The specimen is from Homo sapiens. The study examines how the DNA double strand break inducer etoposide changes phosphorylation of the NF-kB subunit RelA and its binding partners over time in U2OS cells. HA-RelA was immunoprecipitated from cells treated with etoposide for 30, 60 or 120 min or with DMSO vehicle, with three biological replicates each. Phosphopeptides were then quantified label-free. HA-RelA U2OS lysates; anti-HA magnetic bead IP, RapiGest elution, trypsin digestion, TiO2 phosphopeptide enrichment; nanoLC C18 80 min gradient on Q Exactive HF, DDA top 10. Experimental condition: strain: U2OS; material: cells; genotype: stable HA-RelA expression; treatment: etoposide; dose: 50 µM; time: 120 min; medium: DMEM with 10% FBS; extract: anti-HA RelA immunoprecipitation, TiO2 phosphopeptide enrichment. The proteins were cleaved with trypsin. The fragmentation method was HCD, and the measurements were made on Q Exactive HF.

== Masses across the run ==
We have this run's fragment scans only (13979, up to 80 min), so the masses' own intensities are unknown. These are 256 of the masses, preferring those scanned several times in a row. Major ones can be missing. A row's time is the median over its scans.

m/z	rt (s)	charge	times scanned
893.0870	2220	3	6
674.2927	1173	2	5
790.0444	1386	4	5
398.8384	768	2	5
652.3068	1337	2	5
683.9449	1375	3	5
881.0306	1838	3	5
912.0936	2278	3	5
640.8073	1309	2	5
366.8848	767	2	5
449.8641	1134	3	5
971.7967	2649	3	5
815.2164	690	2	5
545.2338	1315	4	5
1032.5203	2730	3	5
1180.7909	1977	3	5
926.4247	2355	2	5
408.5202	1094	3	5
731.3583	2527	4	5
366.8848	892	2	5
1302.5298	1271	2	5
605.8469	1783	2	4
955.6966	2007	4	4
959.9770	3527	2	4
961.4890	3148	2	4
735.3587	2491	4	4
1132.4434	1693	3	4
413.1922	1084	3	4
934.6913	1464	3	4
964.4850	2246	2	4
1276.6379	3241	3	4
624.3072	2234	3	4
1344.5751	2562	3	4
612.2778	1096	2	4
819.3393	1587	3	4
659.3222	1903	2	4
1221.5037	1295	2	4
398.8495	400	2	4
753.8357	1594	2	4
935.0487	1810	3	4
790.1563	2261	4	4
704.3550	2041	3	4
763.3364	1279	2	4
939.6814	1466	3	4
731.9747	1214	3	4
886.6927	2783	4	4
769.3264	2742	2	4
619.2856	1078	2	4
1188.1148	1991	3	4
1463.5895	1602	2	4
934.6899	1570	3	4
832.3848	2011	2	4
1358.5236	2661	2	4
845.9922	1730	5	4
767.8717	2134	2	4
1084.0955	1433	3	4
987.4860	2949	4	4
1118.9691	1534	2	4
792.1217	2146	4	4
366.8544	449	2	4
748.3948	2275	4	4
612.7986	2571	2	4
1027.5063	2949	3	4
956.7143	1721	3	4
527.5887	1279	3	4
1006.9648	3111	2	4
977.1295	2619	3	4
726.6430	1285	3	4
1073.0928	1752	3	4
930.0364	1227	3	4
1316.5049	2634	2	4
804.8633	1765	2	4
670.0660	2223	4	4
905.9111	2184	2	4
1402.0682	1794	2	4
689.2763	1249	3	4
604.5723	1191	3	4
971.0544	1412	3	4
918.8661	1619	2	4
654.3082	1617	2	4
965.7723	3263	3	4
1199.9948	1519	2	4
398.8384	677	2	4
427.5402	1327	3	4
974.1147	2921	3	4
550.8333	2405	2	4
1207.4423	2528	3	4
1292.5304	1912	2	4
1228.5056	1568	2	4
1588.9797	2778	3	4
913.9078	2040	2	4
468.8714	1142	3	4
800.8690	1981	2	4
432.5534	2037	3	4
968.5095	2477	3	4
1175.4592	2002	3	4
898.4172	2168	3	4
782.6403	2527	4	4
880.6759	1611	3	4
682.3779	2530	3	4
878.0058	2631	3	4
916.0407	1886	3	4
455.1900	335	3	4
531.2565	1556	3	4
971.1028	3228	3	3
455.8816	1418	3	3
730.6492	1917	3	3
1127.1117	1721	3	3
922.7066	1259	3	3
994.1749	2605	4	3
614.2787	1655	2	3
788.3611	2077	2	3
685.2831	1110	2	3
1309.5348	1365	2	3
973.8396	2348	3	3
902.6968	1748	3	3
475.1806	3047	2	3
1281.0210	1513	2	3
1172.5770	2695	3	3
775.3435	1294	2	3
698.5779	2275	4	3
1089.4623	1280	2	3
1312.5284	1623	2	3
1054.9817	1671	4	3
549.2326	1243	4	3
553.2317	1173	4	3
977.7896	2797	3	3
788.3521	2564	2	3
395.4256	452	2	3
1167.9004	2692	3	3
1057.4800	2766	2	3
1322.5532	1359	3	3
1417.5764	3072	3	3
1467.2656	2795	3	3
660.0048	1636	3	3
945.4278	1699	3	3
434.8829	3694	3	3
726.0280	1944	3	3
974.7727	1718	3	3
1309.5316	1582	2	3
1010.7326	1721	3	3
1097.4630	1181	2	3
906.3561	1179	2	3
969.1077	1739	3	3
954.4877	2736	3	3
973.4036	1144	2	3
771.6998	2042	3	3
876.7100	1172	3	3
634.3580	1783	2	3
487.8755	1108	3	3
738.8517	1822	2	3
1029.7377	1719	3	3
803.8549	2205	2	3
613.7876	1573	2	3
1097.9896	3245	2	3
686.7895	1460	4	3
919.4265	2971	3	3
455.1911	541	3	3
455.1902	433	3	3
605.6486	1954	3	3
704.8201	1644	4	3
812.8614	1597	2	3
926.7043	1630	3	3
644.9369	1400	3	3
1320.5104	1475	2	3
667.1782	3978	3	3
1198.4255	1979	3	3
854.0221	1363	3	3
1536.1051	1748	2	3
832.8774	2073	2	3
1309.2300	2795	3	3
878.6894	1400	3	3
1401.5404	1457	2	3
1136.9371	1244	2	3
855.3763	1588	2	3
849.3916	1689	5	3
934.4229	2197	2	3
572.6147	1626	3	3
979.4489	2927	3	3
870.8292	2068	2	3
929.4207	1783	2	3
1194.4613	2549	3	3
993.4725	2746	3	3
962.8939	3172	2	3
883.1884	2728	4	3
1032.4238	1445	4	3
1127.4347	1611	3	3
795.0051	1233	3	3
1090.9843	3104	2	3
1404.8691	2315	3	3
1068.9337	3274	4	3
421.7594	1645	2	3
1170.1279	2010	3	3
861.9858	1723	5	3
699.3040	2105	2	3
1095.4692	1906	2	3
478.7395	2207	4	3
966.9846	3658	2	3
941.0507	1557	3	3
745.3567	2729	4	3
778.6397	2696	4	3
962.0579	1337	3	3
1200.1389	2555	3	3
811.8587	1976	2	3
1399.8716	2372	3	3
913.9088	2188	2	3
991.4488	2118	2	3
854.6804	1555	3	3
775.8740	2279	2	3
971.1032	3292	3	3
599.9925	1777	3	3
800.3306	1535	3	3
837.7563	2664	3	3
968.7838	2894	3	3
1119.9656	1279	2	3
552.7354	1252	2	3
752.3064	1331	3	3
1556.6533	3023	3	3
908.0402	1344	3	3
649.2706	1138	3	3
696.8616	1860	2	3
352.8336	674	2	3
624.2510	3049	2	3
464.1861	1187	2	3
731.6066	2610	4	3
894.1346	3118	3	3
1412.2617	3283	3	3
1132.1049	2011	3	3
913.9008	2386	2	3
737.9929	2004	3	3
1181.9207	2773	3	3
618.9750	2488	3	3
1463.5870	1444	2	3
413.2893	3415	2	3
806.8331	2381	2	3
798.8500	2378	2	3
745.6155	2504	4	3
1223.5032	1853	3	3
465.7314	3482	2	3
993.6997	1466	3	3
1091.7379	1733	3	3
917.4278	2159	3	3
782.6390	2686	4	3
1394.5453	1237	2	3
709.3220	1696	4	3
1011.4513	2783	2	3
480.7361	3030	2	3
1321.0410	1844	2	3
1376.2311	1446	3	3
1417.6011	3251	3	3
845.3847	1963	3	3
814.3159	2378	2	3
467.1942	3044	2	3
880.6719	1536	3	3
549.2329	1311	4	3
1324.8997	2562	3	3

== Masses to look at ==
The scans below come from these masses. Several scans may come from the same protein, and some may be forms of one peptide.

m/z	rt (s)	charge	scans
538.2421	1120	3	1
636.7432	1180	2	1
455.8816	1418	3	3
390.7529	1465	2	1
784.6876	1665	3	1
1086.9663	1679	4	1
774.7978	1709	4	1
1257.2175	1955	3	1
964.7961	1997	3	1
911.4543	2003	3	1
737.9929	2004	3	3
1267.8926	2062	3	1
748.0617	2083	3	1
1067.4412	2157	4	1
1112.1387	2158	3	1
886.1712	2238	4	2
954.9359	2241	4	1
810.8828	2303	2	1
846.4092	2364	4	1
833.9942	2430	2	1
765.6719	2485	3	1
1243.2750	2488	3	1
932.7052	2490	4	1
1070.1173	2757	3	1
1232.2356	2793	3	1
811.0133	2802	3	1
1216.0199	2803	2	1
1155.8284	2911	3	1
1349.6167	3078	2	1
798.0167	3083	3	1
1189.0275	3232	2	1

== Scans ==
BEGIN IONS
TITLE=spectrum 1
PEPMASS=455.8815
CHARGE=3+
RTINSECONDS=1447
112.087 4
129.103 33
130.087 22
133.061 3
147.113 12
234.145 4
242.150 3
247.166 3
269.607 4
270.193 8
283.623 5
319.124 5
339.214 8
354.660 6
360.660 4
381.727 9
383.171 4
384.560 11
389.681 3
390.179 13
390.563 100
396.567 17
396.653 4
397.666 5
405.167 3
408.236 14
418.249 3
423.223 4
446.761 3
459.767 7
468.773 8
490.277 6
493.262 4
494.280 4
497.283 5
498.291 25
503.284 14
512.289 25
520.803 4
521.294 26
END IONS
Rank 1: RLS[+79.9663]S[+79.9663]LRASTSK, 90%; else RLS[+79.9663]SLRAS[+79.9663]TSK, 5%
Same sequence; the site is what is uncertain.
Protein: Small ribosomal subunit protein eS6 (RPS6, P62753)
Marked peaks for the leading candidate:
y1 +K	147.113
y2 +S	234.145
y5 +AST	493.262
y7^2+ +LR	381.727
b2 +RL	270.193
y1-H2O	129.103
y1-NH3	130.087
b3-H3PO4	339.214
precursor-H3PO4^3+	423.223
immonium R-NH3	112.087

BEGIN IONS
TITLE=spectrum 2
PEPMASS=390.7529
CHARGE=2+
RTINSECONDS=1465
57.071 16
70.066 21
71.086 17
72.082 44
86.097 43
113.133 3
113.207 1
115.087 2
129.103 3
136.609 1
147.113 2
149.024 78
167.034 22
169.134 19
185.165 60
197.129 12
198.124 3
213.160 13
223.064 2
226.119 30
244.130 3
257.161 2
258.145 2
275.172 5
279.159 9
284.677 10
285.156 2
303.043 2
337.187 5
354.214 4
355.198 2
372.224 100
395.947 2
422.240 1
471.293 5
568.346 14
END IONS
Rank 1: VLPVPQK, 90%
Protein: Beta-casein (CSN2, P02666, Bos taurus), a common contaminant
Marked peaks:
y1 +K	147.113
y2 +Q	275.172
y3 +P	372.224
y4 +V	471.293
y5 +P	568.346
y5^2+	284.677
b2 +VL	213.160
y1-H2O	129.103
y2-H2O	257.161
y2-NH3	258.145
y3-H2O	354.214
y3-NH3	355.198
a2	185.165
int. PV-CO	169.134
int. PV	197.129
int. PQ-CO	198.124
int. PQ	226.119
int. PVPQ	422.240
immonium P	70.066
immonium V	72.082
immonium L/I	86.097

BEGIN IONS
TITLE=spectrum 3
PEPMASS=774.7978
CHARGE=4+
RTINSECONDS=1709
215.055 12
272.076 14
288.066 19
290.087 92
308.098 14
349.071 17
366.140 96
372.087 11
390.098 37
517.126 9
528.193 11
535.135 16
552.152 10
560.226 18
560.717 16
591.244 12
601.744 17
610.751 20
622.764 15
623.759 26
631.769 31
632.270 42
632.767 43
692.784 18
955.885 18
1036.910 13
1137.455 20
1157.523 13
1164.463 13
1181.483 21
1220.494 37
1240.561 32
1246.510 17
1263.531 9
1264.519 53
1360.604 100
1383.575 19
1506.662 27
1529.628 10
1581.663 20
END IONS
Rank 1: no reliable match

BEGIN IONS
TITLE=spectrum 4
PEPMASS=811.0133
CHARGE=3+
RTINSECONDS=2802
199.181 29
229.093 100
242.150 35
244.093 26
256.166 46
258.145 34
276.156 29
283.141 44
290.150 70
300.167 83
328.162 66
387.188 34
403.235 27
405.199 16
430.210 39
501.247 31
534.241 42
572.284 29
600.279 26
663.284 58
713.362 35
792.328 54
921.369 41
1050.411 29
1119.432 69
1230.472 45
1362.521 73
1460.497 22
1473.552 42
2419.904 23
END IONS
Rank 1: GGNVFAALIQDQS[+79.9663]EEEEEEEK, 99%
Protein: ATP-binding cassette sub-family F member 1 (ABCF1, Q8NE71)
Marked peaks:
y2 +EK	276.156
y3 +E	405.199
y4 +E	534.241
y5 +E	663.284
y6 +E	792.328
y7 +E	921.369
y8 +E	1050.411
y11 +DQS[+79.9663]	1460.497
b3 +GGN	229.093
b4 +V	328.162
y2-H2O	258.145
y3-H2O	387.188
y9-H3PO4	1119.432
y11-H3PO4	1362.521
b7-NH3	600.279
b8-NH3	713.362
a4	300.167
int. IQ	242.150
int. QD	244.093
int. AAL	256.166
int. FAA	290.150
int. FAAL	403.235

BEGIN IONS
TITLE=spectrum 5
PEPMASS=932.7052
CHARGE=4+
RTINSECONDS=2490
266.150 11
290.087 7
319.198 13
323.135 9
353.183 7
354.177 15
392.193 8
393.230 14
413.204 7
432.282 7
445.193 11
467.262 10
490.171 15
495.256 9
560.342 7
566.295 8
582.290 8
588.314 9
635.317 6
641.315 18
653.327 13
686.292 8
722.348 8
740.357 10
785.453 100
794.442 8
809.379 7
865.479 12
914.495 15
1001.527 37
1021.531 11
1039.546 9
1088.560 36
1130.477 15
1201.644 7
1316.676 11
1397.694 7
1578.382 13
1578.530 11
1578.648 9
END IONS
Rank 1: LVSPPASAAASSPSSSPS[+79.9663]PQPVSELDLSSEPQQLTAK, 60%; else LVSPPASAAASSPSSSPSPQPVS[+79.9663]ELDLSSEPQQLTAK, 15%; else LVSPPASAAASSPSSS[+79.9663]PSPQPVSELDLSSEPQQLTAK, 10%
Same sequence; the site is what is uncertain.
Protein: Isoform 2 of Protein LSM14 homolog B (LSM14B, Q9BX40-2) (or a close relative)
Marked peaks for the leading candidate:
y3 +TAK	319.198
y4 +L	432.282
y5 +Q	560.342
y7 +PQ	785.453
y7^2+	393.230
y8 +E	914.495
y9 +S	1001.527
y10 +S	1088.560
y11 +L	1201.644
y12 +D	1316.676
b9	794.442
b10 +A	865.479
b12 +SS	1039.546
b16	1397.694
b12-H2O	1021.531
int. PPA	266.150
int. SPPA	353.183
int. PQQ	354.177
int. PVSE	413.204
int. SELD	445.193
int. PQQL	467.262
int. PS[+79.9663]PQ	490.171
int. PPASAA	495.256
int. PVSELD	641.315
int. PS[+79.9663]PQPV	686.292

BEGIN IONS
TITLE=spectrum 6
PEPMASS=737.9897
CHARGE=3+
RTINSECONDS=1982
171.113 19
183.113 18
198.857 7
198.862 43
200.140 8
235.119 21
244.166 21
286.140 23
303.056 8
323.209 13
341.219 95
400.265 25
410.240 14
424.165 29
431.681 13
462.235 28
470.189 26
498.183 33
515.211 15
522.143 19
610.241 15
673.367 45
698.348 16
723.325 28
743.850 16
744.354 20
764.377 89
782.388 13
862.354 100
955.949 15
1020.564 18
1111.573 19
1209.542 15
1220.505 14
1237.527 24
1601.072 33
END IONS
Rank 1: LGDDNLC[+57.0215]NTPHLPPC[+57.0215]S[+79.9663]PPK, 99%
Protein: Cell division control protein 6 homolog (CDC6, Q99741)
Marked peaks:
y2 +PK	244.166
y3 +P	341.219
y7	862.354
y7^2+	431.681
y10 +PHL	1209.542
b2 +LG	171.113
b3 +D	286.140
b5 +DN	515.211
b11	1237.527
y3-H2O	323.209
y4-H3PO4	410.240
y7-H3PO4	764.377
y10-H3PO4	1111.573
y13-H3PO4^2+	743.850
b5-NH3	498.183
b11-NH3	1220.505
int. PH	235.119
int. PPC[+57.0215]S[+79.9663]	522.143
y13-H3PO4^2+ 13C	744.354

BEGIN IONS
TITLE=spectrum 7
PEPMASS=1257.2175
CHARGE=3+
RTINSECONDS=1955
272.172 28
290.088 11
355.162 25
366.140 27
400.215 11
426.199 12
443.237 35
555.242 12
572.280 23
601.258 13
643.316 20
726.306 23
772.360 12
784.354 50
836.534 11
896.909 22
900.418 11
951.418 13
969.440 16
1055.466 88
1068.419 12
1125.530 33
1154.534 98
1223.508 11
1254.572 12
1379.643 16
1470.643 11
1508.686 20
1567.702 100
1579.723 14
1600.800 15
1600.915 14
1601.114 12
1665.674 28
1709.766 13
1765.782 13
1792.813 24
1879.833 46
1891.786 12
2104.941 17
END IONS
Rank 1: AEEDRPLEDVPQEAEGNPQPSEEGVS[+79.9663]QEAEGNPR, 99%
Protein: Transcription elongation factor A protein-like 8 (TCEAL8, Q8IYN2)
Marked peaks:
y2 +PR	272.172
y4 +GN	443.237
y5 +E	572.280
y6 +A	643.316
y7 +E	772.360
y8 +Q	900.418
y11 +GVS[+79.9663]	1223.508
y15	1665.674
b5	601.258
b9	1055.466
b10 +V	1154.534
b12 +PQ	1379.643
b13 +E	1508.686
b14 +A	1579.723
b16 +EG	1765.782
b17 +N	1879.833
b19 +PQ	2104.941
y9-H3PO4	969.440
y11-H3PO4	1125.530
y12-H3PO4	1254.572
y14-H3PO4	1470.643
y15-H3PO4	1567.702
y15-H3PO4^2+	784.354
y17-H3PO4	1792.813
y17-H3PO4^2+	896.909
int. PQE	355.162
int. PQEA	426.199
int. PQEAE	555.242

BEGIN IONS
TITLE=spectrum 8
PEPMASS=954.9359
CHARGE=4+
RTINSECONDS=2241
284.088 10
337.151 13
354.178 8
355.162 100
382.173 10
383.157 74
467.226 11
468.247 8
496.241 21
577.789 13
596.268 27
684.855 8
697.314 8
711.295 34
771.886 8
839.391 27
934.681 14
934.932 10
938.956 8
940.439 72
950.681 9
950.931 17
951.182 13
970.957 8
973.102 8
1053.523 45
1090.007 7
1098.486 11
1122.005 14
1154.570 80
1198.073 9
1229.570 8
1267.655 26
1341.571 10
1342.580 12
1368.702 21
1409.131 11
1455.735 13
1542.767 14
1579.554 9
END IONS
Rank 1: no confident match

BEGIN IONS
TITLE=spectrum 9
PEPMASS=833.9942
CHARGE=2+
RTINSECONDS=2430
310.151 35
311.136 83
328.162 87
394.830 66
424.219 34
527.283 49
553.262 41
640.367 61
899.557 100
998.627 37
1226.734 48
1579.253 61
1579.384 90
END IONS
Rank 1: QAQIEVVPSASALIIK, 90%
Protein: Large ribosomal subunit protein uL11 (RPL12, P30050)
Marked peaks:
y9	899.557
y10 +V	998.627
y12 +EV	1226.734
b3 +QAQ	328.162
b3-H2O	310.151
b3-NH3	311.136
b4-NH3	424.219
b5-NH3	553.262
int. PSASAL	527.283

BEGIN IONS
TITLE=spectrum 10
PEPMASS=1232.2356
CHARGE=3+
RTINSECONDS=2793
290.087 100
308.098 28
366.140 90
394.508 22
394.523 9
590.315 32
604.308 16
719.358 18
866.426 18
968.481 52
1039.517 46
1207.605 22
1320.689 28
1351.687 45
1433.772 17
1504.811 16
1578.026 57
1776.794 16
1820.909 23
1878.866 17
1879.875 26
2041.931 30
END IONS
Rank 1: DLGSGRPVADAPALLASNDPEQDEES[+79.9663]LFESNIEK as its M+1 isotope, 75%; else DLGSGRPVADAPALLAS[+79.9663]NDPEQDEESLFESNIEK as its M+1 isotope, 5%
Same sequence; the site is what is uncertain.
Protein: Zinc finger BED domain-containing protein 6 (ZBED6, P86452)
Marked peaks for the leading candidate:
y5	590.315
y6 +E	719.358
y7 +F	866.426
b10	968.481
b11 +A	1039.517
b13 +PA	1207.605
b13^2+	604.308
b14 +L	1320.689
b15 +L	1433.772
b16 +A	1504.811
b19 +SND	1820.909

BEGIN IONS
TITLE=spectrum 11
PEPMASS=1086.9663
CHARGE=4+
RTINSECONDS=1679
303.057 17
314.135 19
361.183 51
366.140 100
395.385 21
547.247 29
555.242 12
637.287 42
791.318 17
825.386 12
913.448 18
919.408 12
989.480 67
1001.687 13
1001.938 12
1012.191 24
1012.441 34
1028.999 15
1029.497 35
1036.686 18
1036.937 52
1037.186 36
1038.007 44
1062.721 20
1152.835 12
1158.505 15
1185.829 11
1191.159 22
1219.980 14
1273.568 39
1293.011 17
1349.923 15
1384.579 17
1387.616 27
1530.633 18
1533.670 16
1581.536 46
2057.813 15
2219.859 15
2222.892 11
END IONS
Rank 1: unidentified

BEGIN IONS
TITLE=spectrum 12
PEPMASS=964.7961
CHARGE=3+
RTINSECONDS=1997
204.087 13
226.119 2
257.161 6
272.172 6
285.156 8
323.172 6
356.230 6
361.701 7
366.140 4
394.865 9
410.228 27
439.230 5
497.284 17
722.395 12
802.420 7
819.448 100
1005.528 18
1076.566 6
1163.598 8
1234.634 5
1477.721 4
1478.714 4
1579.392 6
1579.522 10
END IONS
Rank 1: GGGLVTASGGGSTNNNAGGEASAWPPQPQPR, 90%
Protein: Zinc finger and BTB domain-containing protein 10 (ZBTB10, Q96DT7)
Marked peaks:
y2 +PR	272.172
y4 +PQ	497.284
y6 +PQ	722.395
y6^2+	361.701
y7 +P	819.448
y7^2+	410.228
y8 +W	1005.528
y9 +A	1076.566
y10 +S	1163.598
y11 +A	1234.634
y14 +GGE	1477.721
b4	285.156
y7-NH3	802.420
a4	257.161
int. PQ	226.119
int. PPQ	323.172
y14 13C	1478.714

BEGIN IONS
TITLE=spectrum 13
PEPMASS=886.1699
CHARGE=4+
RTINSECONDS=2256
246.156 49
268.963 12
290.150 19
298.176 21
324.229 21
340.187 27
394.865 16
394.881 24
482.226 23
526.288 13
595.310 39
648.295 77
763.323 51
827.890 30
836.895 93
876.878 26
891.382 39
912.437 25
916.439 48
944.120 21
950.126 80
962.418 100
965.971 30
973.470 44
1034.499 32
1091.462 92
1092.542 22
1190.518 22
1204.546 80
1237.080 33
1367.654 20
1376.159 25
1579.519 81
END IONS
Rank 1: LPISDS[+79.9663]PPDTQEIHVIEQEKLEAQDSGEEAR as its M+1 isotope, 85%
Protein: Protein ELYS (AHCTF1, Q8WYP5)
Marked peaks:
y2 +AR	246.156
y6	648.295
y7 +D	763.323
y8 +Q	891.382
y9 +A	962.418
y10 +E	1091.462
y11 +L	1204.546
y16^2+	916.439
y17^2+ +V	965.971
y18^2+ +H	1034.499
y24^2+	1376.159
y25^3+ +P	950.126
b3 +LPI	324.229
b5 +SD	526.288
y24-NH3^2+	1367.654
b6-H3PO4	595.310
int. PIS	298.176

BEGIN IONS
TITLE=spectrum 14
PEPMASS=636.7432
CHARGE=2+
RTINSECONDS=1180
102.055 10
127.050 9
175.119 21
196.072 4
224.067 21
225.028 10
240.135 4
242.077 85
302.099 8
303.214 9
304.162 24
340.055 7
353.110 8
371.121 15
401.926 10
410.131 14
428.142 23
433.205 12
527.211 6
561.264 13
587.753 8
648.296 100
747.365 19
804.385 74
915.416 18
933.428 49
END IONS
Rank 1: S[+79.9663]GDEGVSQEER, 99%
Protein: Isoform 2 of NF-kappa-B inhibitor beta (NFKBIB, Q15653-2)
Marked peaks:
y1 +R	175.119
y2 +E	304.162
y3 +E	433.205
y4 +Q	561.264
y5 +S	648.296
y6 +V	747.365
y7 +G	804.385
y8 +E	933.428
b2 +S[+79.9663]G	225.028
b3 +D	340.055
y8-H2O	915.416
b2-H3PO4	127.050
b3-H3PO4	242.077
b4-H3PO4	371.121
b5-H3PO4	428.142
b6-H3PO4	527.211
precursor-H3PO4^2+	587.753
int. GDE	302.099
immonium E	102.055

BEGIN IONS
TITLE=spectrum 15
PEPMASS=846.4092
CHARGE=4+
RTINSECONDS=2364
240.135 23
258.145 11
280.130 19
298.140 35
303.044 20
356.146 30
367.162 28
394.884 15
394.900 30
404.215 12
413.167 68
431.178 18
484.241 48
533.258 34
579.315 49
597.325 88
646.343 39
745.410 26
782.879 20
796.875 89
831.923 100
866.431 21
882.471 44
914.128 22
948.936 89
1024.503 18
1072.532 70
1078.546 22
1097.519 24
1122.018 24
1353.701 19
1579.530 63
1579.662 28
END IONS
Rank 1: ESVDLPEEKLPISDS[+79.9663]PPDTQEIHVIEQEK as its M+1 isotope, 85%
Protein: Protein ELYS (AHCTF1, Q8WYP5)
Marked peaks:
y3 +QEK	404.215
y4 +E	533.258
y5 +I	646.343
y6 +V	745.410
y7 +H	882.471
y11	1353.701
y14^2+ +PPD	831.923
b4	431.178
y2-H2O	258.145
y15-H3PO4^2+	866.431
y19-H3PO4^2+	1072.532
b3-H2O	298.140
b4-H2O	413.167
b17-NH3^2+	948.936
int. PEE	356.146
int. PEEK	484.241
int. PEEKL	597.325

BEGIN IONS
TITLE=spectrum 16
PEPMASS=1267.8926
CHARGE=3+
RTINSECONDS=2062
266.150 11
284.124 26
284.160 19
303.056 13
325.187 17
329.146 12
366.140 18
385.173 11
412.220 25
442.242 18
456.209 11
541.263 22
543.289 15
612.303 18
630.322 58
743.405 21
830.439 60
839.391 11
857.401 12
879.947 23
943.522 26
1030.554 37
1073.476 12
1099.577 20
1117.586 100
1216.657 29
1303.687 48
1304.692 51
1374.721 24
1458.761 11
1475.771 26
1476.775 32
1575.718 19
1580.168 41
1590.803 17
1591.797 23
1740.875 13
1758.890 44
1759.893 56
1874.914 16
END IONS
Rank 1: SPVQEASSATDTDTNS[+79.9663]QEDPADTASVSSLSLSTGHTK, 55%; else SPVQEASSATDTDT[+79.9663]NSQEDPADTASVSSLSLSTGHTK, 25%; else SPVQEASSATDT[+79.9663]DTNSQEDPADTASVSSLSLSTGHTK, 15%
Same sequence; the site is what is uncertain.
Protein: Protein FAM91A1 (FAM91A1, Q658Y4)
Marked peaks for the leading candidate:
y4	442.242
y5 +T	543.289
y6 +S	630.322
y7 +L	743.405
y8 +S	830.439
y9 +L	943.522
y10 +S	1030.554
y11 +S	1117.586
y12 +V	1216.657
y13 +S	1303.687
y14 +A	1374.721
y15 +T	1475.771
y16 +D	1590.803
y18 +PA	1758.890
y18^2+	879.947
b3 +SPV	284.160
b4 +Q	412.220
b5 +E	541.263
b6 +A	612.303
b9 +SSA	857.401
b11 +TD	1073.476
y11-H2O	1099.577
y18-H2O	1740.875
b3-H2O	266.150
b9-H2O	839.391
int. DPA	284.124
int. PVQ	325.187
int. QEA	329.146
int. PADT	385.173
int. PADTA	456.209
y13 13C	1304.692
y15 13C	1476.775
y16 13C	1591.797
y18 13C	1759.893

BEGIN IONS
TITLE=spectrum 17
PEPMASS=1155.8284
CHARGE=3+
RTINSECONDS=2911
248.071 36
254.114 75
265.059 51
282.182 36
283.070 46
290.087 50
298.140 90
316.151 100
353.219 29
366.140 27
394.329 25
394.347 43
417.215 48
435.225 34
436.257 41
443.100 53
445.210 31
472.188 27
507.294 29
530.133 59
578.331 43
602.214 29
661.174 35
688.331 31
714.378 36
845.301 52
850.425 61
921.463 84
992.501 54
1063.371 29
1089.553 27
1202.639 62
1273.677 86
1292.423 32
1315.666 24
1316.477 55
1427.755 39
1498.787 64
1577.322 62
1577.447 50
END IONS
Rank 1: VDTFPQPLAAPQC[+57.0215]HTLLAPEMEDNEMSC[+57.0215]S[+79.9663]P, 55%
Protein: tRNA (cytidine(32)/guanosine(34)-2'-O)-methyltransferase (FTSJ1, Q9UET6), if the peptide is right
Marked peaks:
y2 +S[+79.9663]P	283.070
y3 +C[+57.0215]	443.100
y4 +S	530.133
y5 +M	661.174
b3 +VDT	316.151
b6 +FPQ	688.331
y2-H2O	265.059
b3-H2O	298.140
b4-H2O	445.210
int. PLA	282.182
int. PLAA	353.219
int. PQPL	436.257
int. PQPLA	507.294
int. PQPLAA	578.331
int. PEMED	602.214

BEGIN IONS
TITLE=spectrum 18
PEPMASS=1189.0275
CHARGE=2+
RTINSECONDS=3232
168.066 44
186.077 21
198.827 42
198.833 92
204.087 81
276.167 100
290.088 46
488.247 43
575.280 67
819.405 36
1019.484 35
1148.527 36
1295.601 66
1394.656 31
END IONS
Rank 1: LQLS[+79.9663]DEESVFEEALMSPDTR as its M+1 isotope, 55%; else LQLSDEES[+79.9663]VFEEALMSPDTR as its M+1 isotope, 35%
Same sequence; the site is what is uncertain.
Protein: Pleckstrin homology-like domain family B member 2 (PHLDB2, Q86SQ0)
Marked peaks for the leading candidate:
y2 +TR	276.167
y4 +PD	488.247
y5 +S	575.280
y7 +LM	819.405
y9 +EA	1019.484
y10 +E	1148.527
y11 +F	1295.601
y12 +V	1394.656

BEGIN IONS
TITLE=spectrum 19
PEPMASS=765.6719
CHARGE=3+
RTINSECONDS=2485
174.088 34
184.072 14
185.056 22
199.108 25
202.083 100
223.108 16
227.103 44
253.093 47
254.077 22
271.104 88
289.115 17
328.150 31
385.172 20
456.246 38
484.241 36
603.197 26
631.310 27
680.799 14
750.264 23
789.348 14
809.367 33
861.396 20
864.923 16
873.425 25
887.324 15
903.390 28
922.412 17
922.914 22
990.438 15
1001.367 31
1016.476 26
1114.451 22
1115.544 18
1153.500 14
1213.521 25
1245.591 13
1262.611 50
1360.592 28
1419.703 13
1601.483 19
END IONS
Rank 1: NSSYPETGVFVINHFTC[+57.0215]RS[+79.9663], 95%
Protein: Isoform 2 of Cyclin-dependent kinase 17 (CDK17, Q00537-2)
Marked peaks:
y4	603.197
y5 +F	750.264
y6 +H	887.324
y7 +N	1001.367
y8 +I	1114.451
y9 +V	1213.521
y10 +F	1360.592
y10^2+	680.799
y13^2+ +TGV	809.367
y15^2+ +PE	922.412
b2 +NS	202.083
b3 +S	289.115
y6-H3PO4	789.348
y7-H3PO4	903.390
y8-H3PO4	1016.476
y9-H3PO4	1115.544
y10-H3PO4	1262.611
y15-H3PO4^2+	873.425
b2-H2O	184.072
b2-NH3	185.056
b3-H2O	271.104
a2	174.088
int. PE-CO	199.108
int. PE	227.103
int. PET	328.150
int. PETG	385.172
int. PETGV	484.241
int. PETGVF	631.310
y15^2+ 13C	922.914

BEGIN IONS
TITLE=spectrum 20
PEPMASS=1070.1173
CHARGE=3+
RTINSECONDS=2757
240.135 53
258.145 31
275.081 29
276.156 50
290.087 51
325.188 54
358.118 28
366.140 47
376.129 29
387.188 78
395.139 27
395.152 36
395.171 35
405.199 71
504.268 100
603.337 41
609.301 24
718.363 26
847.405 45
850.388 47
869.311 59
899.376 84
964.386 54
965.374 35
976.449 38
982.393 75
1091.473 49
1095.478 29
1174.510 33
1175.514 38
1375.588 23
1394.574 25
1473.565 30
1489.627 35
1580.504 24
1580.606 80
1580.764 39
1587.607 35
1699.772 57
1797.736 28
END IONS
Rank 1: C[+57.0215]NTFSDSGILGC[+57.0215]VPINSNT[+79.9663]DEEDVVEEK, 65%; else C[+57.0215]NTFSDSGILGC[+57.0215]VPINS[+79.9663]NTDEEDVVEEK, 30%
Same sequence; the site is what is uncertain.
Protein: Zinc finger BED domain-containing protein 6 (ZBED6, P86452)
Marked peaks for the leading candidate:
y2 +EK	276.156
y3 +E	405.199
y4 +V	504.268
y5 +V	603.337
y6 +D	718.363
y7 +E	847.405
y8 +E	976.449
y9 +D	1091.473
y12 +SNT[+79.9663]	1473.565
y13 +N	1587.607
y15 +PI	1797.736
y15^2+	899.376
b2 +C[+57.0215]N	275.081
b3 +T	376.129
b8	869.311
b9 +I	982.393
b10 +L	1095.478
y2-H2O	258.145
y3-H2O	387.188
y10-H3PO4	1174.510
y12-H3PO4	1375.588
y13-H3PO4	1489.627
y15-H3PO4	1699.772
y15-H3PO4^2+	850.388
b3-H2O	358.118
b9-H2O	964.386
b9-NH3	965.374
b13-NH3	1394.574
int. PIN	325.188
y10-H3PO4 13C	1175.514

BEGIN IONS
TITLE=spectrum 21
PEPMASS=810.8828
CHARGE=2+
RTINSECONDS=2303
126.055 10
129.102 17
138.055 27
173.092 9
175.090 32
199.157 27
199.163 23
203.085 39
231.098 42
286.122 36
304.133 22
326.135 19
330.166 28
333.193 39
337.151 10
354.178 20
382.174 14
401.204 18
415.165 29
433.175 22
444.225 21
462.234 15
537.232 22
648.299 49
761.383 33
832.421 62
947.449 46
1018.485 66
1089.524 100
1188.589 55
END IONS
Rank 1: MATEVAADALGEEWK, 99%
Protein: Small ribosomal subunit protein eS6 (RPS6, P62753)
Marked peaks:
y2 +WK	333.193
y3 +E	462.234
y5 +GE	648.299
y6 +L	761.383
y7 +A	832.421
y8 +D	947.449
y9 +A	1018.485
y10 +A	1089.524
y11 +V	1188.589
b2 +MA	203.085
b3 +T	304.133
b4 +E	433.175
y1-H2O	129.102
y3-H2O	444.225
b3-H2O	286.122
b4-H2O	415.165
a2	175.090
int. AT	173.092
int. TE	231.098
int. TEV	330.166
int. ATEV	401.204

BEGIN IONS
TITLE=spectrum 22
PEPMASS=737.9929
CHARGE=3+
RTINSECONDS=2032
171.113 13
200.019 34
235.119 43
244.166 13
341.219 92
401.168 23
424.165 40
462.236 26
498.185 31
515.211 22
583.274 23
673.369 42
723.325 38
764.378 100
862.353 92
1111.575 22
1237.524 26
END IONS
Same precursor as scan 6. Shared peaks include that scan's b2, b5, b11, y2, y3 and y7.
Rank 1: LGDDNLC[+57.0215]NTPHLPPC[+57.0215]S[+79.9663]PPK, 90%
Protein: Cell division control protein 6 homolog (CDC6, Q99741)
Marked peaks:
y2 +PK	244.166
y3 +P	341.219
y7	862.353
b2 +LG	171.113
b4 +DD	401.168
b5 +N	515.211
b11	1237.524
y7-H3PO4	764.378
y10-H3PO4	1111.575
b5-NH3	498.185
int. PH	235.119

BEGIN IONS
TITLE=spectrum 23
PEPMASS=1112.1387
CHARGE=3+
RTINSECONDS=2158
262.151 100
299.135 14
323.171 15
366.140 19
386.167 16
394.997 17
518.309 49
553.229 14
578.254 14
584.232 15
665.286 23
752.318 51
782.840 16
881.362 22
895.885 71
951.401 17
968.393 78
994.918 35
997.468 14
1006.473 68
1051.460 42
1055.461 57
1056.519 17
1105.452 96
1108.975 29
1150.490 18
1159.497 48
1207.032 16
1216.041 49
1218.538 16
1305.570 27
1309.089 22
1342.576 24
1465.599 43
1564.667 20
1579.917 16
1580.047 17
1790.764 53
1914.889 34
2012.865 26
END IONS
Rank 1: NTTSSESVLTDLS[+79.9663]EPEVC[+57.0215]SIHSESSGGSDSR, 99%
Protein: StAR-related lipid transfer protein 13 (STARD13, Q9Y3M8)
Marked peaks:
y2 +SR	262.151
y6	578.254
y7 +S	665.286
y8 +S	752.318
y9 +E	881.362
y10 +S	968.393
y11 +H	1105.452
y11^2+	553.229
y12 +I	1218.538
y13 +S	1305.570
y14 +C[+57.0215]	1465.599
y15 +V	1564.667
y15^2+	782.840
y17 +PE	1790.764
y17^2+	895.885
y18-H2O^2+	951.401
y19-H3PO4^2+	994.918
y20-H3PO4^2+	1051.460
y21-H3PO4^2+	1108.975
y22-H3PO4^2+	1159.497
y23-H3PO4^2+	1216.041
y25-H3PO4^2+	1309.089
b3-H2O	299.135
b4-H2O	386.167

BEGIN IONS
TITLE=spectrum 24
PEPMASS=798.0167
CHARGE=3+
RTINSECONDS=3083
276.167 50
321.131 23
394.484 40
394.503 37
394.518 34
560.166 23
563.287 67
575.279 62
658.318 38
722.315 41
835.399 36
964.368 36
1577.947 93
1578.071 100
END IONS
Rank 1: LQLS[+79.9663]DEESVFEEALM[+15.9949]SPDTR, 35%; else LQLSDEES[+79.9663]VFEEALM[+15.9949]SPDTR, 25%
Same sequence; the site is what is uncertain.
Protein: Pleckstrin homology-like domain family B member 2 (PHLDB2, Q86SQ0), if the peptide is right
Marked peaks for the leading candidate:
y2 +TR	276.167
y5 +SPD	575.279
y6 +M[+15.9949]	722.315
y7 +L	835.399
y6-CH4SO	658.318
b8-H2O	964.368

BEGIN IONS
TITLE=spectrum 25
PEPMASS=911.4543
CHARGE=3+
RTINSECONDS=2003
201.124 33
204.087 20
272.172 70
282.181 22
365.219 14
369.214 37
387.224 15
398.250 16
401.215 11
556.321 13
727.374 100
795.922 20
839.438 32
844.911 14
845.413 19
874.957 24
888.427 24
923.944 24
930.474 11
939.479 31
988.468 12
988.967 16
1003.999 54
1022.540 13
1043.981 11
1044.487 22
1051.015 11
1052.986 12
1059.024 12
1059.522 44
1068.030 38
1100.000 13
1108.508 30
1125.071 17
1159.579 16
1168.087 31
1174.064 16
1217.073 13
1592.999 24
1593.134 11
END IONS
Rank 1: ISVSLQEEASGGSLAAPART[+79.9663]PTQEPR, 70%; else ISVSLQEEASGGS[+79.9663]LAAPARTPTQEPR, 15%
Same sequence; the site is what is uncertain.
Protein: Patatin-like phospholipase domain-containing protein 6 (PNPLA6, Q8IY17)
Marked peaks for the leading candidate:
y2 +PR	272.172
y3 +E	401.215
y6 +PTQ	727.374
y16^2+	844.911
y17^2+ +S	888.427
y18^2+ +A	923.944
y19^2+ +E	988.468
y20^2+ +E	1052.986
y23^2+ +SLQ	1217.073
b2 +IS	201.124
b4 +VS	387.224
y16-H3PO4^2+	795.922
y17-H3PO4^2+	839.438
y18-H3PO4^2+	874.957
y20-H3PO4^2+	1003.999
y20-H2O^2+	1043.981
y21-H3PO4^2+	1068.030
y21-NH3^2+	1108.508
y23-H3PO4^2+	1168.087
b3-H2O	282.181
b4-H2O	369.214
b9-H2O	939.479
y16^2+ 13C	845.413
y19^2+ 13C	988.967
y20-H2O^2+ 13C	1044.487

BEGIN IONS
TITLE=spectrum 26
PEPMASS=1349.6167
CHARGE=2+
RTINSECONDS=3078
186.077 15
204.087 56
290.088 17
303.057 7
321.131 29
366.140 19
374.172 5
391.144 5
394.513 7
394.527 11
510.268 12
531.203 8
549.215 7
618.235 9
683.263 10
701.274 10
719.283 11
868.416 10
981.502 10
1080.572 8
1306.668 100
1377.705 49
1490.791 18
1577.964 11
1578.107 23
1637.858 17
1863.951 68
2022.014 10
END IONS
Rank 1: TS[+79.9663]TFC[+57.0215]GTPEFLAPEVLTQEAYTR, 40%; else T[+79.9663]STFC[+57.0215]GTPEFLAPEVLTQEAYTR, 20%; else TST[+79.9663]FC[+57.0215]GTPEFLAPEVLTQEAYTR, 20%; else TSTFC[+57.0215]GT[+79.9663]PEFLAPEVLTQEAYTR, 10%
Same sequence; the site is what is uncertain.
Protein: Serine/threonine-protein kinase N3 (PKN3, Q6P5Z2)
Marked peaks for the leading candidate:
y4	510.268
y7 +TQE	868.416
y8 +L	981.502
y9 +V	1080.572
y11 +PE	1306.668
y12 +A	1377.705
y13 +L	1490.791
y14 +F	1637.858
y16 +PE	1863.951
y18 +GT	2022.014
int. PEF	374.172

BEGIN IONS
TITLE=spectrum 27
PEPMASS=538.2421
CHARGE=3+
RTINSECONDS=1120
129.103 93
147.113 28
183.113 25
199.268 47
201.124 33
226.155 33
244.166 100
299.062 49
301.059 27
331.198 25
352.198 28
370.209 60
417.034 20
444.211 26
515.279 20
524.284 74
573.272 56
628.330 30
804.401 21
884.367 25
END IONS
Rank 1: KGTT[+79.9663]PPRS[+79.9663]PEASPK, 75%; else KGT[+79.9663]TPPRS[+79.9663]PEASPK, 15%
Same sequence; the site is what is uncertain.
Protein: Junctophilin-1 (JPH1, Q9HDC5)
Marked peaks for the leading candidate:
y1 +K	147.113
y2 +P	244.166
y3 +S	331.198
y6 +PEA	628.330
y10^2+	573.272
y1-H2O	129.103
y2-H2O	226.155
y10-H3PO4^2+	524.284
b4-H3PO4	370.209
b8-H3PO4^2+	444.211

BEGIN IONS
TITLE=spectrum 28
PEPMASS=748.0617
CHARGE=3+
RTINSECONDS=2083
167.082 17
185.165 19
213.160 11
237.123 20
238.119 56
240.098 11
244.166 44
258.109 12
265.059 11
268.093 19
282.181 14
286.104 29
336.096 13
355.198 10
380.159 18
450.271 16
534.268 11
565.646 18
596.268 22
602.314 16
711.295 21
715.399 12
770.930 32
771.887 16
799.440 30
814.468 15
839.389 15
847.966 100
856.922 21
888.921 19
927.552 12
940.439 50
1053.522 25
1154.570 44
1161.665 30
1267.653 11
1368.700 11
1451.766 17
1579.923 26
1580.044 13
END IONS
Rank 1: LVS[+79.9663]PAPGPGPQPHLVITEQPK, 99%
Protein: Transcription factor RelB (RELB, Q01201)
Marked peaks:
y2 +PK	244.166
y5 +TEQ	602.314
y6 +I	715.399
y7 +V	814.468
y8 +L	927.552
y10 +PH	1161.665
y14^2+	770.930
y15^2+ +G	799.440
y16^2+ +P	847.966
b2 +LV	213.160
b3 +S[+79.9663]	380.159
y3-NH3	355.198
b3-H3PO4	282.181
b5-H3PO4	450.271
a2	185.165
int. EQ-H2O	240.098
int. EQ	258.109
int. S[+79.9663]P	265.059
int. S[+79.9663]PA	336.096
int. PGPGPQ	534.268

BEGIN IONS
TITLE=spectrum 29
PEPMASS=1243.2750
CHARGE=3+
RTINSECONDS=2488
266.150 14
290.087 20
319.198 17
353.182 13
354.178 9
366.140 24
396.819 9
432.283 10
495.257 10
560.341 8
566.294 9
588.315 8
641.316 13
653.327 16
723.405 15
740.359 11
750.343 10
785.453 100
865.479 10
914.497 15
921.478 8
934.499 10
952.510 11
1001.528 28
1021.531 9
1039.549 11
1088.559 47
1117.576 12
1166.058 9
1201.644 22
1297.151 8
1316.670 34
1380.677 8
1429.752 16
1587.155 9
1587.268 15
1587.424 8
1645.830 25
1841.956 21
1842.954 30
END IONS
Rank 1: LVSPPASAAASSPSSSPS[+79.9663]PQPVSELDLSSEPQQLTAK, 75%; else LVSPPASAAASSPSSS[+79.9663]PSPQPVSELDLSSEPQQLTAK, 10%
Same sequence; the site is what is uncertain.
Protein: Isoform 2 of Protein LSM14 homolog B (LSM14B, Q9BX40-2) (or a close relative)
Marked peaks for the leading candidate:
y3 +TAK	319.198
y4 +L	432.283
y5 +Q	560.341
y7 +PQ	785.453
y8 +E	914.497
y9 +S	1001.528
y10 +S	1088.559
y11 +L	1201.644
y12 +D	1316.670
y13 +L	1429.752
y15 +SE	1645.830
y17 +PV	1841.956
y17^2+	921.478
y21^2+	1166.058
b8	723.405
b10 +AA	865.479
b11 +S	952.510
b12 +S	1039.549
b11-H2O	934.499
b12-H2O	1021.531
int. PPA	266.150
int. SPPA	353.182
int. PQQ	354.178
int. PPASAA	495.257
int. PVSELD	641.316
y17 13C	1842.954

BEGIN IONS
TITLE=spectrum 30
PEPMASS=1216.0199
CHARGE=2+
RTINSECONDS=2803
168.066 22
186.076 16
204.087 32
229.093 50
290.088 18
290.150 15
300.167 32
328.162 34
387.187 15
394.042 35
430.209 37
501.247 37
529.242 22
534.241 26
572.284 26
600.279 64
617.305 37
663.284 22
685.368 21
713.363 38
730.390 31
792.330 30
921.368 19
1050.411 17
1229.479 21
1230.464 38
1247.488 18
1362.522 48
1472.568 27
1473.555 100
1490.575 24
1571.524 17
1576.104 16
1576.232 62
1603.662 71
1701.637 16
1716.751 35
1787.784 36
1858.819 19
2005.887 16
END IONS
The same neutral mass as scan 4, at another charge and at about the same time. Recurring here: that scan's b3, b4, y4, y5, y6, y7 and y8.
Rank 1: GGNVFAALIQDQS[+79.9663]EEEEEEEK, 99%
Protein: ATP-binding cassette sub-family F member 1 (ABCF1, Q8NE71)
Marked peaks:
y4	534.241
y5 +E	663.284
y6 +E	792.330
y7 +E	921.368
y8 +E	1050.411
y13	1701.637
b3 +GGN	229.093
b4 +V	328.162
b7 +FAA	617.305
b8 +L	730.390
y3-H2O	387.187
y10-H3PO4	1247.488
y11-H3PO4	1362.522
y12-H3PO4	1490.575
y12-NH3	1571.524
y13-H3PO4	1603.662
y14-H3PO4	1716.751
y15-H3PO4	1787.784
y16-H3PO4	1858.819
y17-H3PO4	2005.887
b6-NH3	529.242
b7-NH3	600.279
b8-NH3	713.363
a4	300.167
int. FAA	290.150

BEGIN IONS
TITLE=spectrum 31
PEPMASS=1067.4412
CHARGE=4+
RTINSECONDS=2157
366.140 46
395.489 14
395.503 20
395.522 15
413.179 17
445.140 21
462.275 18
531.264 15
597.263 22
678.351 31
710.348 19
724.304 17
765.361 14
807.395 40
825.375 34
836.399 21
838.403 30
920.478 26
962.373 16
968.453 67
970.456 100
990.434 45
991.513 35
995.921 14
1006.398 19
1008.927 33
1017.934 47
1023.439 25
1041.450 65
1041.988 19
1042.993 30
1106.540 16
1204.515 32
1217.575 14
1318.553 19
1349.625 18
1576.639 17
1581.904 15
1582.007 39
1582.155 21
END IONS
Rank 1: HSTSPSLDSEYNEELNEDDSQS[+79.9663]DEKDQDAIETDAMIK as its M+1 isotope, 55%; else HSTSPSLDSEYNEELNEDDS[+79.9663]QSDEKDQDAIETDAMIK as its M+1 isotope, 20%; else HSTSPSLDSEYNEELN[+0.9840]EDDSQS[+79.9663]DEKDQDAIETDAMIK, 10%
Protein: Replication factor C subunit 1 (RFC1, P35251)
Marked peaks for the leading candidate:
y4	462.275
y6 +TD	678.351
y7 +E	807.395
y8 +I	920.478
y9 +A	991.513
y10 +D	1106.540
y12 +DQ	1349.625
y17^2+	1008.927
b4	413.179
b6 +PS	597.263
b7 +L	710.348
b8 +D	825.375
b10 +SE	1041.450
b11 +Y	1204.515
b12 +N	1318.553
b13^2+ +E	724.304
b14 +E	1576.639
y11-NH3	1217.575
b10-H2O	1023.439

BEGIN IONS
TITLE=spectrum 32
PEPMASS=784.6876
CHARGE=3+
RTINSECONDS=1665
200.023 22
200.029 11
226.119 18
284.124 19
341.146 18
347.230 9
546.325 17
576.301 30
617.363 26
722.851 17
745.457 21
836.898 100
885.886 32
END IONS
Rank 1: VAGPADAPMDS[+79.9663]GAEEEKAGAATVK, 90%
Protein: Histone-lysine N-methyltransferase, H3 lysine-79 specific (DOT1L, Q8TEK3)
Marked peaks:
y3 +TVK	347.230
y6 +GAA	546.325
y7 +A	617.363
y8 +K	745.457
y17^2+	885.886
y15-H3PO4^2+	722.851
y17-H3PO4^2+	836.898
int. AGP	226.119
int. PAD	284.124
int. GPAD	341.146

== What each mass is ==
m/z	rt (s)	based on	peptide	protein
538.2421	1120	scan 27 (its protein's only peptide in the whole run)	KGTT[+79.9663]PPRS[+79.9663]PEASPK (site uncertain)	JPH1 (rests on one peptide)
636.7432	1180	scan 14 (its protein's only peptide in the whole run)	S[+79.9663]GDEGVSQEER	NFKBIB (rests on one peptide)
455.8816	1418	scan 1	RLS[+79.9663]S[+79.9663]LRASTSK (site uncertain)	RPS6
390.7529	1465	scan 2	VLPVPQK	CSN2 of Bos taurus, a contaminant
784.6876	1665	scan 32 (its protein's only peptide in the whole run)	VAGPADAPMDS[+79.9663]GAEEEKAGAATVK	DOT1L (rests on one peptide)
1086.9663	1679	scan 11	unlabelled	-
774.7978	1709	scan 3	unlabelled	-
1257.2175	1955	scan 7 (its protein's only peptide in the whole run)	AEEDRPLEDVPQEAEGNPQPSEEGVS[+79.9663]QEAEGNPR	TCEAL8 (rests on one peptide)
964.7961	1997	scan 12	GGGLVTASGGGSTNNNAGGEASAWPPQPQPR	ZBTB10
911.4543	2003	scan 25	ISVSLQEEASGGSLAAPART[+79.9663]PTQEPR (site uncertain)	PNPLA6
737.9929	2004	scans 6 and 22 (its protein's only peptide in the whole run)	LGDDNLC[+57.0215]NTPHLPPC[+57.0215]S[+79.9663]PPK	CDC6 (rests on one peptide)
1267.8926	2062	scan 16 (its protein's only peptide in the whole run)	SPVQEASSATDTDTNS[+79.9663]QEDPADTASVSSLSLSTGHTK (site uncertain)	FAM91A1 (rests on one peptide)
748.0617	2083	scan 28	LVS[+79.9663]PAPGPGPQPHLVITEQPK	RELB
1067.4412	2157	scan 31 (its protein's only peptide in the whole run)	HSTSPSLDSEYNEELNEDDSQS[+79.9663]DEKDQDAIETDAMIK as its M+1 isotope (modification uncertain)	RFC1 (rests on one peptide)
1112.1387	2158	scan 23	NTTSSESVLTDLS[+79.9663]EPEVC[+57.0215]SIHSESSGGSDSR	STARD13
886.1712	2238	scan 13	LPISDS[+79.9663]PPDTQEIHVIEQEKLEAQDSGEEAR as its M+1 isotope	AHCTF1
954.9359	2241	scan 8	unlabelled	-
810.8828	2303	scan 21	MATEVAADALGEEWK	RPS6
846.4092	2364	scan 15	ESVDLPEEKLPISDS[+79.9663]PPDTQEIHVIEQEK as its M+1 isotope	AHCTF1
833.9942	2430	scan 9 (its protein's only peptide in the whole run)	QAQIEVVPSASALIIK	RPL12 (rests on one peptide)
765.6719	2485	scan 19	NSSYPETGVFVINHFTC[+57.0215]RS[+79.9663]	CDK17
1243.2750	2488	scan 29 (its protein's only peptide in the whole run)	LVSPPASAAASSPSSSPS[+79.9663]PQPVSELDLSSEPQQLTAK (site uncertain)	LSM14B (or a close relative) (rests on one peptide)
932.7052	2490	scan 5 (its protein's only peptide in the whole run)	LVSPPASAAASSPSSSPS[+79.9663]PQPVSELDLSSEPQQLTAK (site uncertain)	LSM14B (or a close relative) (rests on one peptide)
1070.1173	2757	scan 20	C[+57.0215]NTFSDSGILGC[+57.0215]VPINSNT[+79.9663]DEEDVVEEK (site uncertain)	ZBED6
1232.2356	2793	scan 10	DLGSGRPVADAPALLASNDPEQDEES[+79.9663]LFESNIEK as its M+1 isotope (site uncertain)	ZBED6
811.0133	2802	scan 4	GGNVFAALIQDQS[+79.9663]EEEEEEEK	ABCF1
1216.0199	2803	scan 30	GGNVFAALIQDQS[+79.9663]EEEEEEEK	ABCF1
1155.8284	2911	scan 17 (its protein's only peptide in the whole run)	VDTFPQPLAAPQC[+57.0215]HTLLAPEMEDNEMSC[+57.0215]S[+79.9663]P (uncertain)	FTSJ1, if the peptide is right (rests on one peptide)
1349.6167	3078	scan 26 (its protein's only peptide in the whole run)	TS[+79.9663]TFC[+57.0215]GTPEFLAPEVLTQEAYTR (site uncertain)	PKN3 (rests on one peptide)
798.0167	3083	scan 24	LQLS[+79.9663]DEESVFEEALM[+15.9949]SPDTR (only a guess)	PHLDB2, if the peptide is right
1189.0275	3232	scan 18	LQLS[+79.9663]DEESVFEEALMSPDTR as its M+1 isotope (site uncertain)	PHLDB2

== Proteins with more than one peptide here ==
- Scans 1 and 21: 2 peptides of Small ribosomal subunit protein eS6 (RPS6, P62753). These scans cover residues 32-46 and 233-243 of its 249 residues.
- Scans 10 and 20: 2 peptides of Zinc finger BED domain-containing protein 6 (ZBED6, P86452). These scans cover residues 19-46 and 88-121 of its 979 residues.
- Scans 13 and 15: 2 peptides of Protein ELYS (AHCTF1, Q8WYP5). These scans cover residues 1499-1538 of its 2266 residues.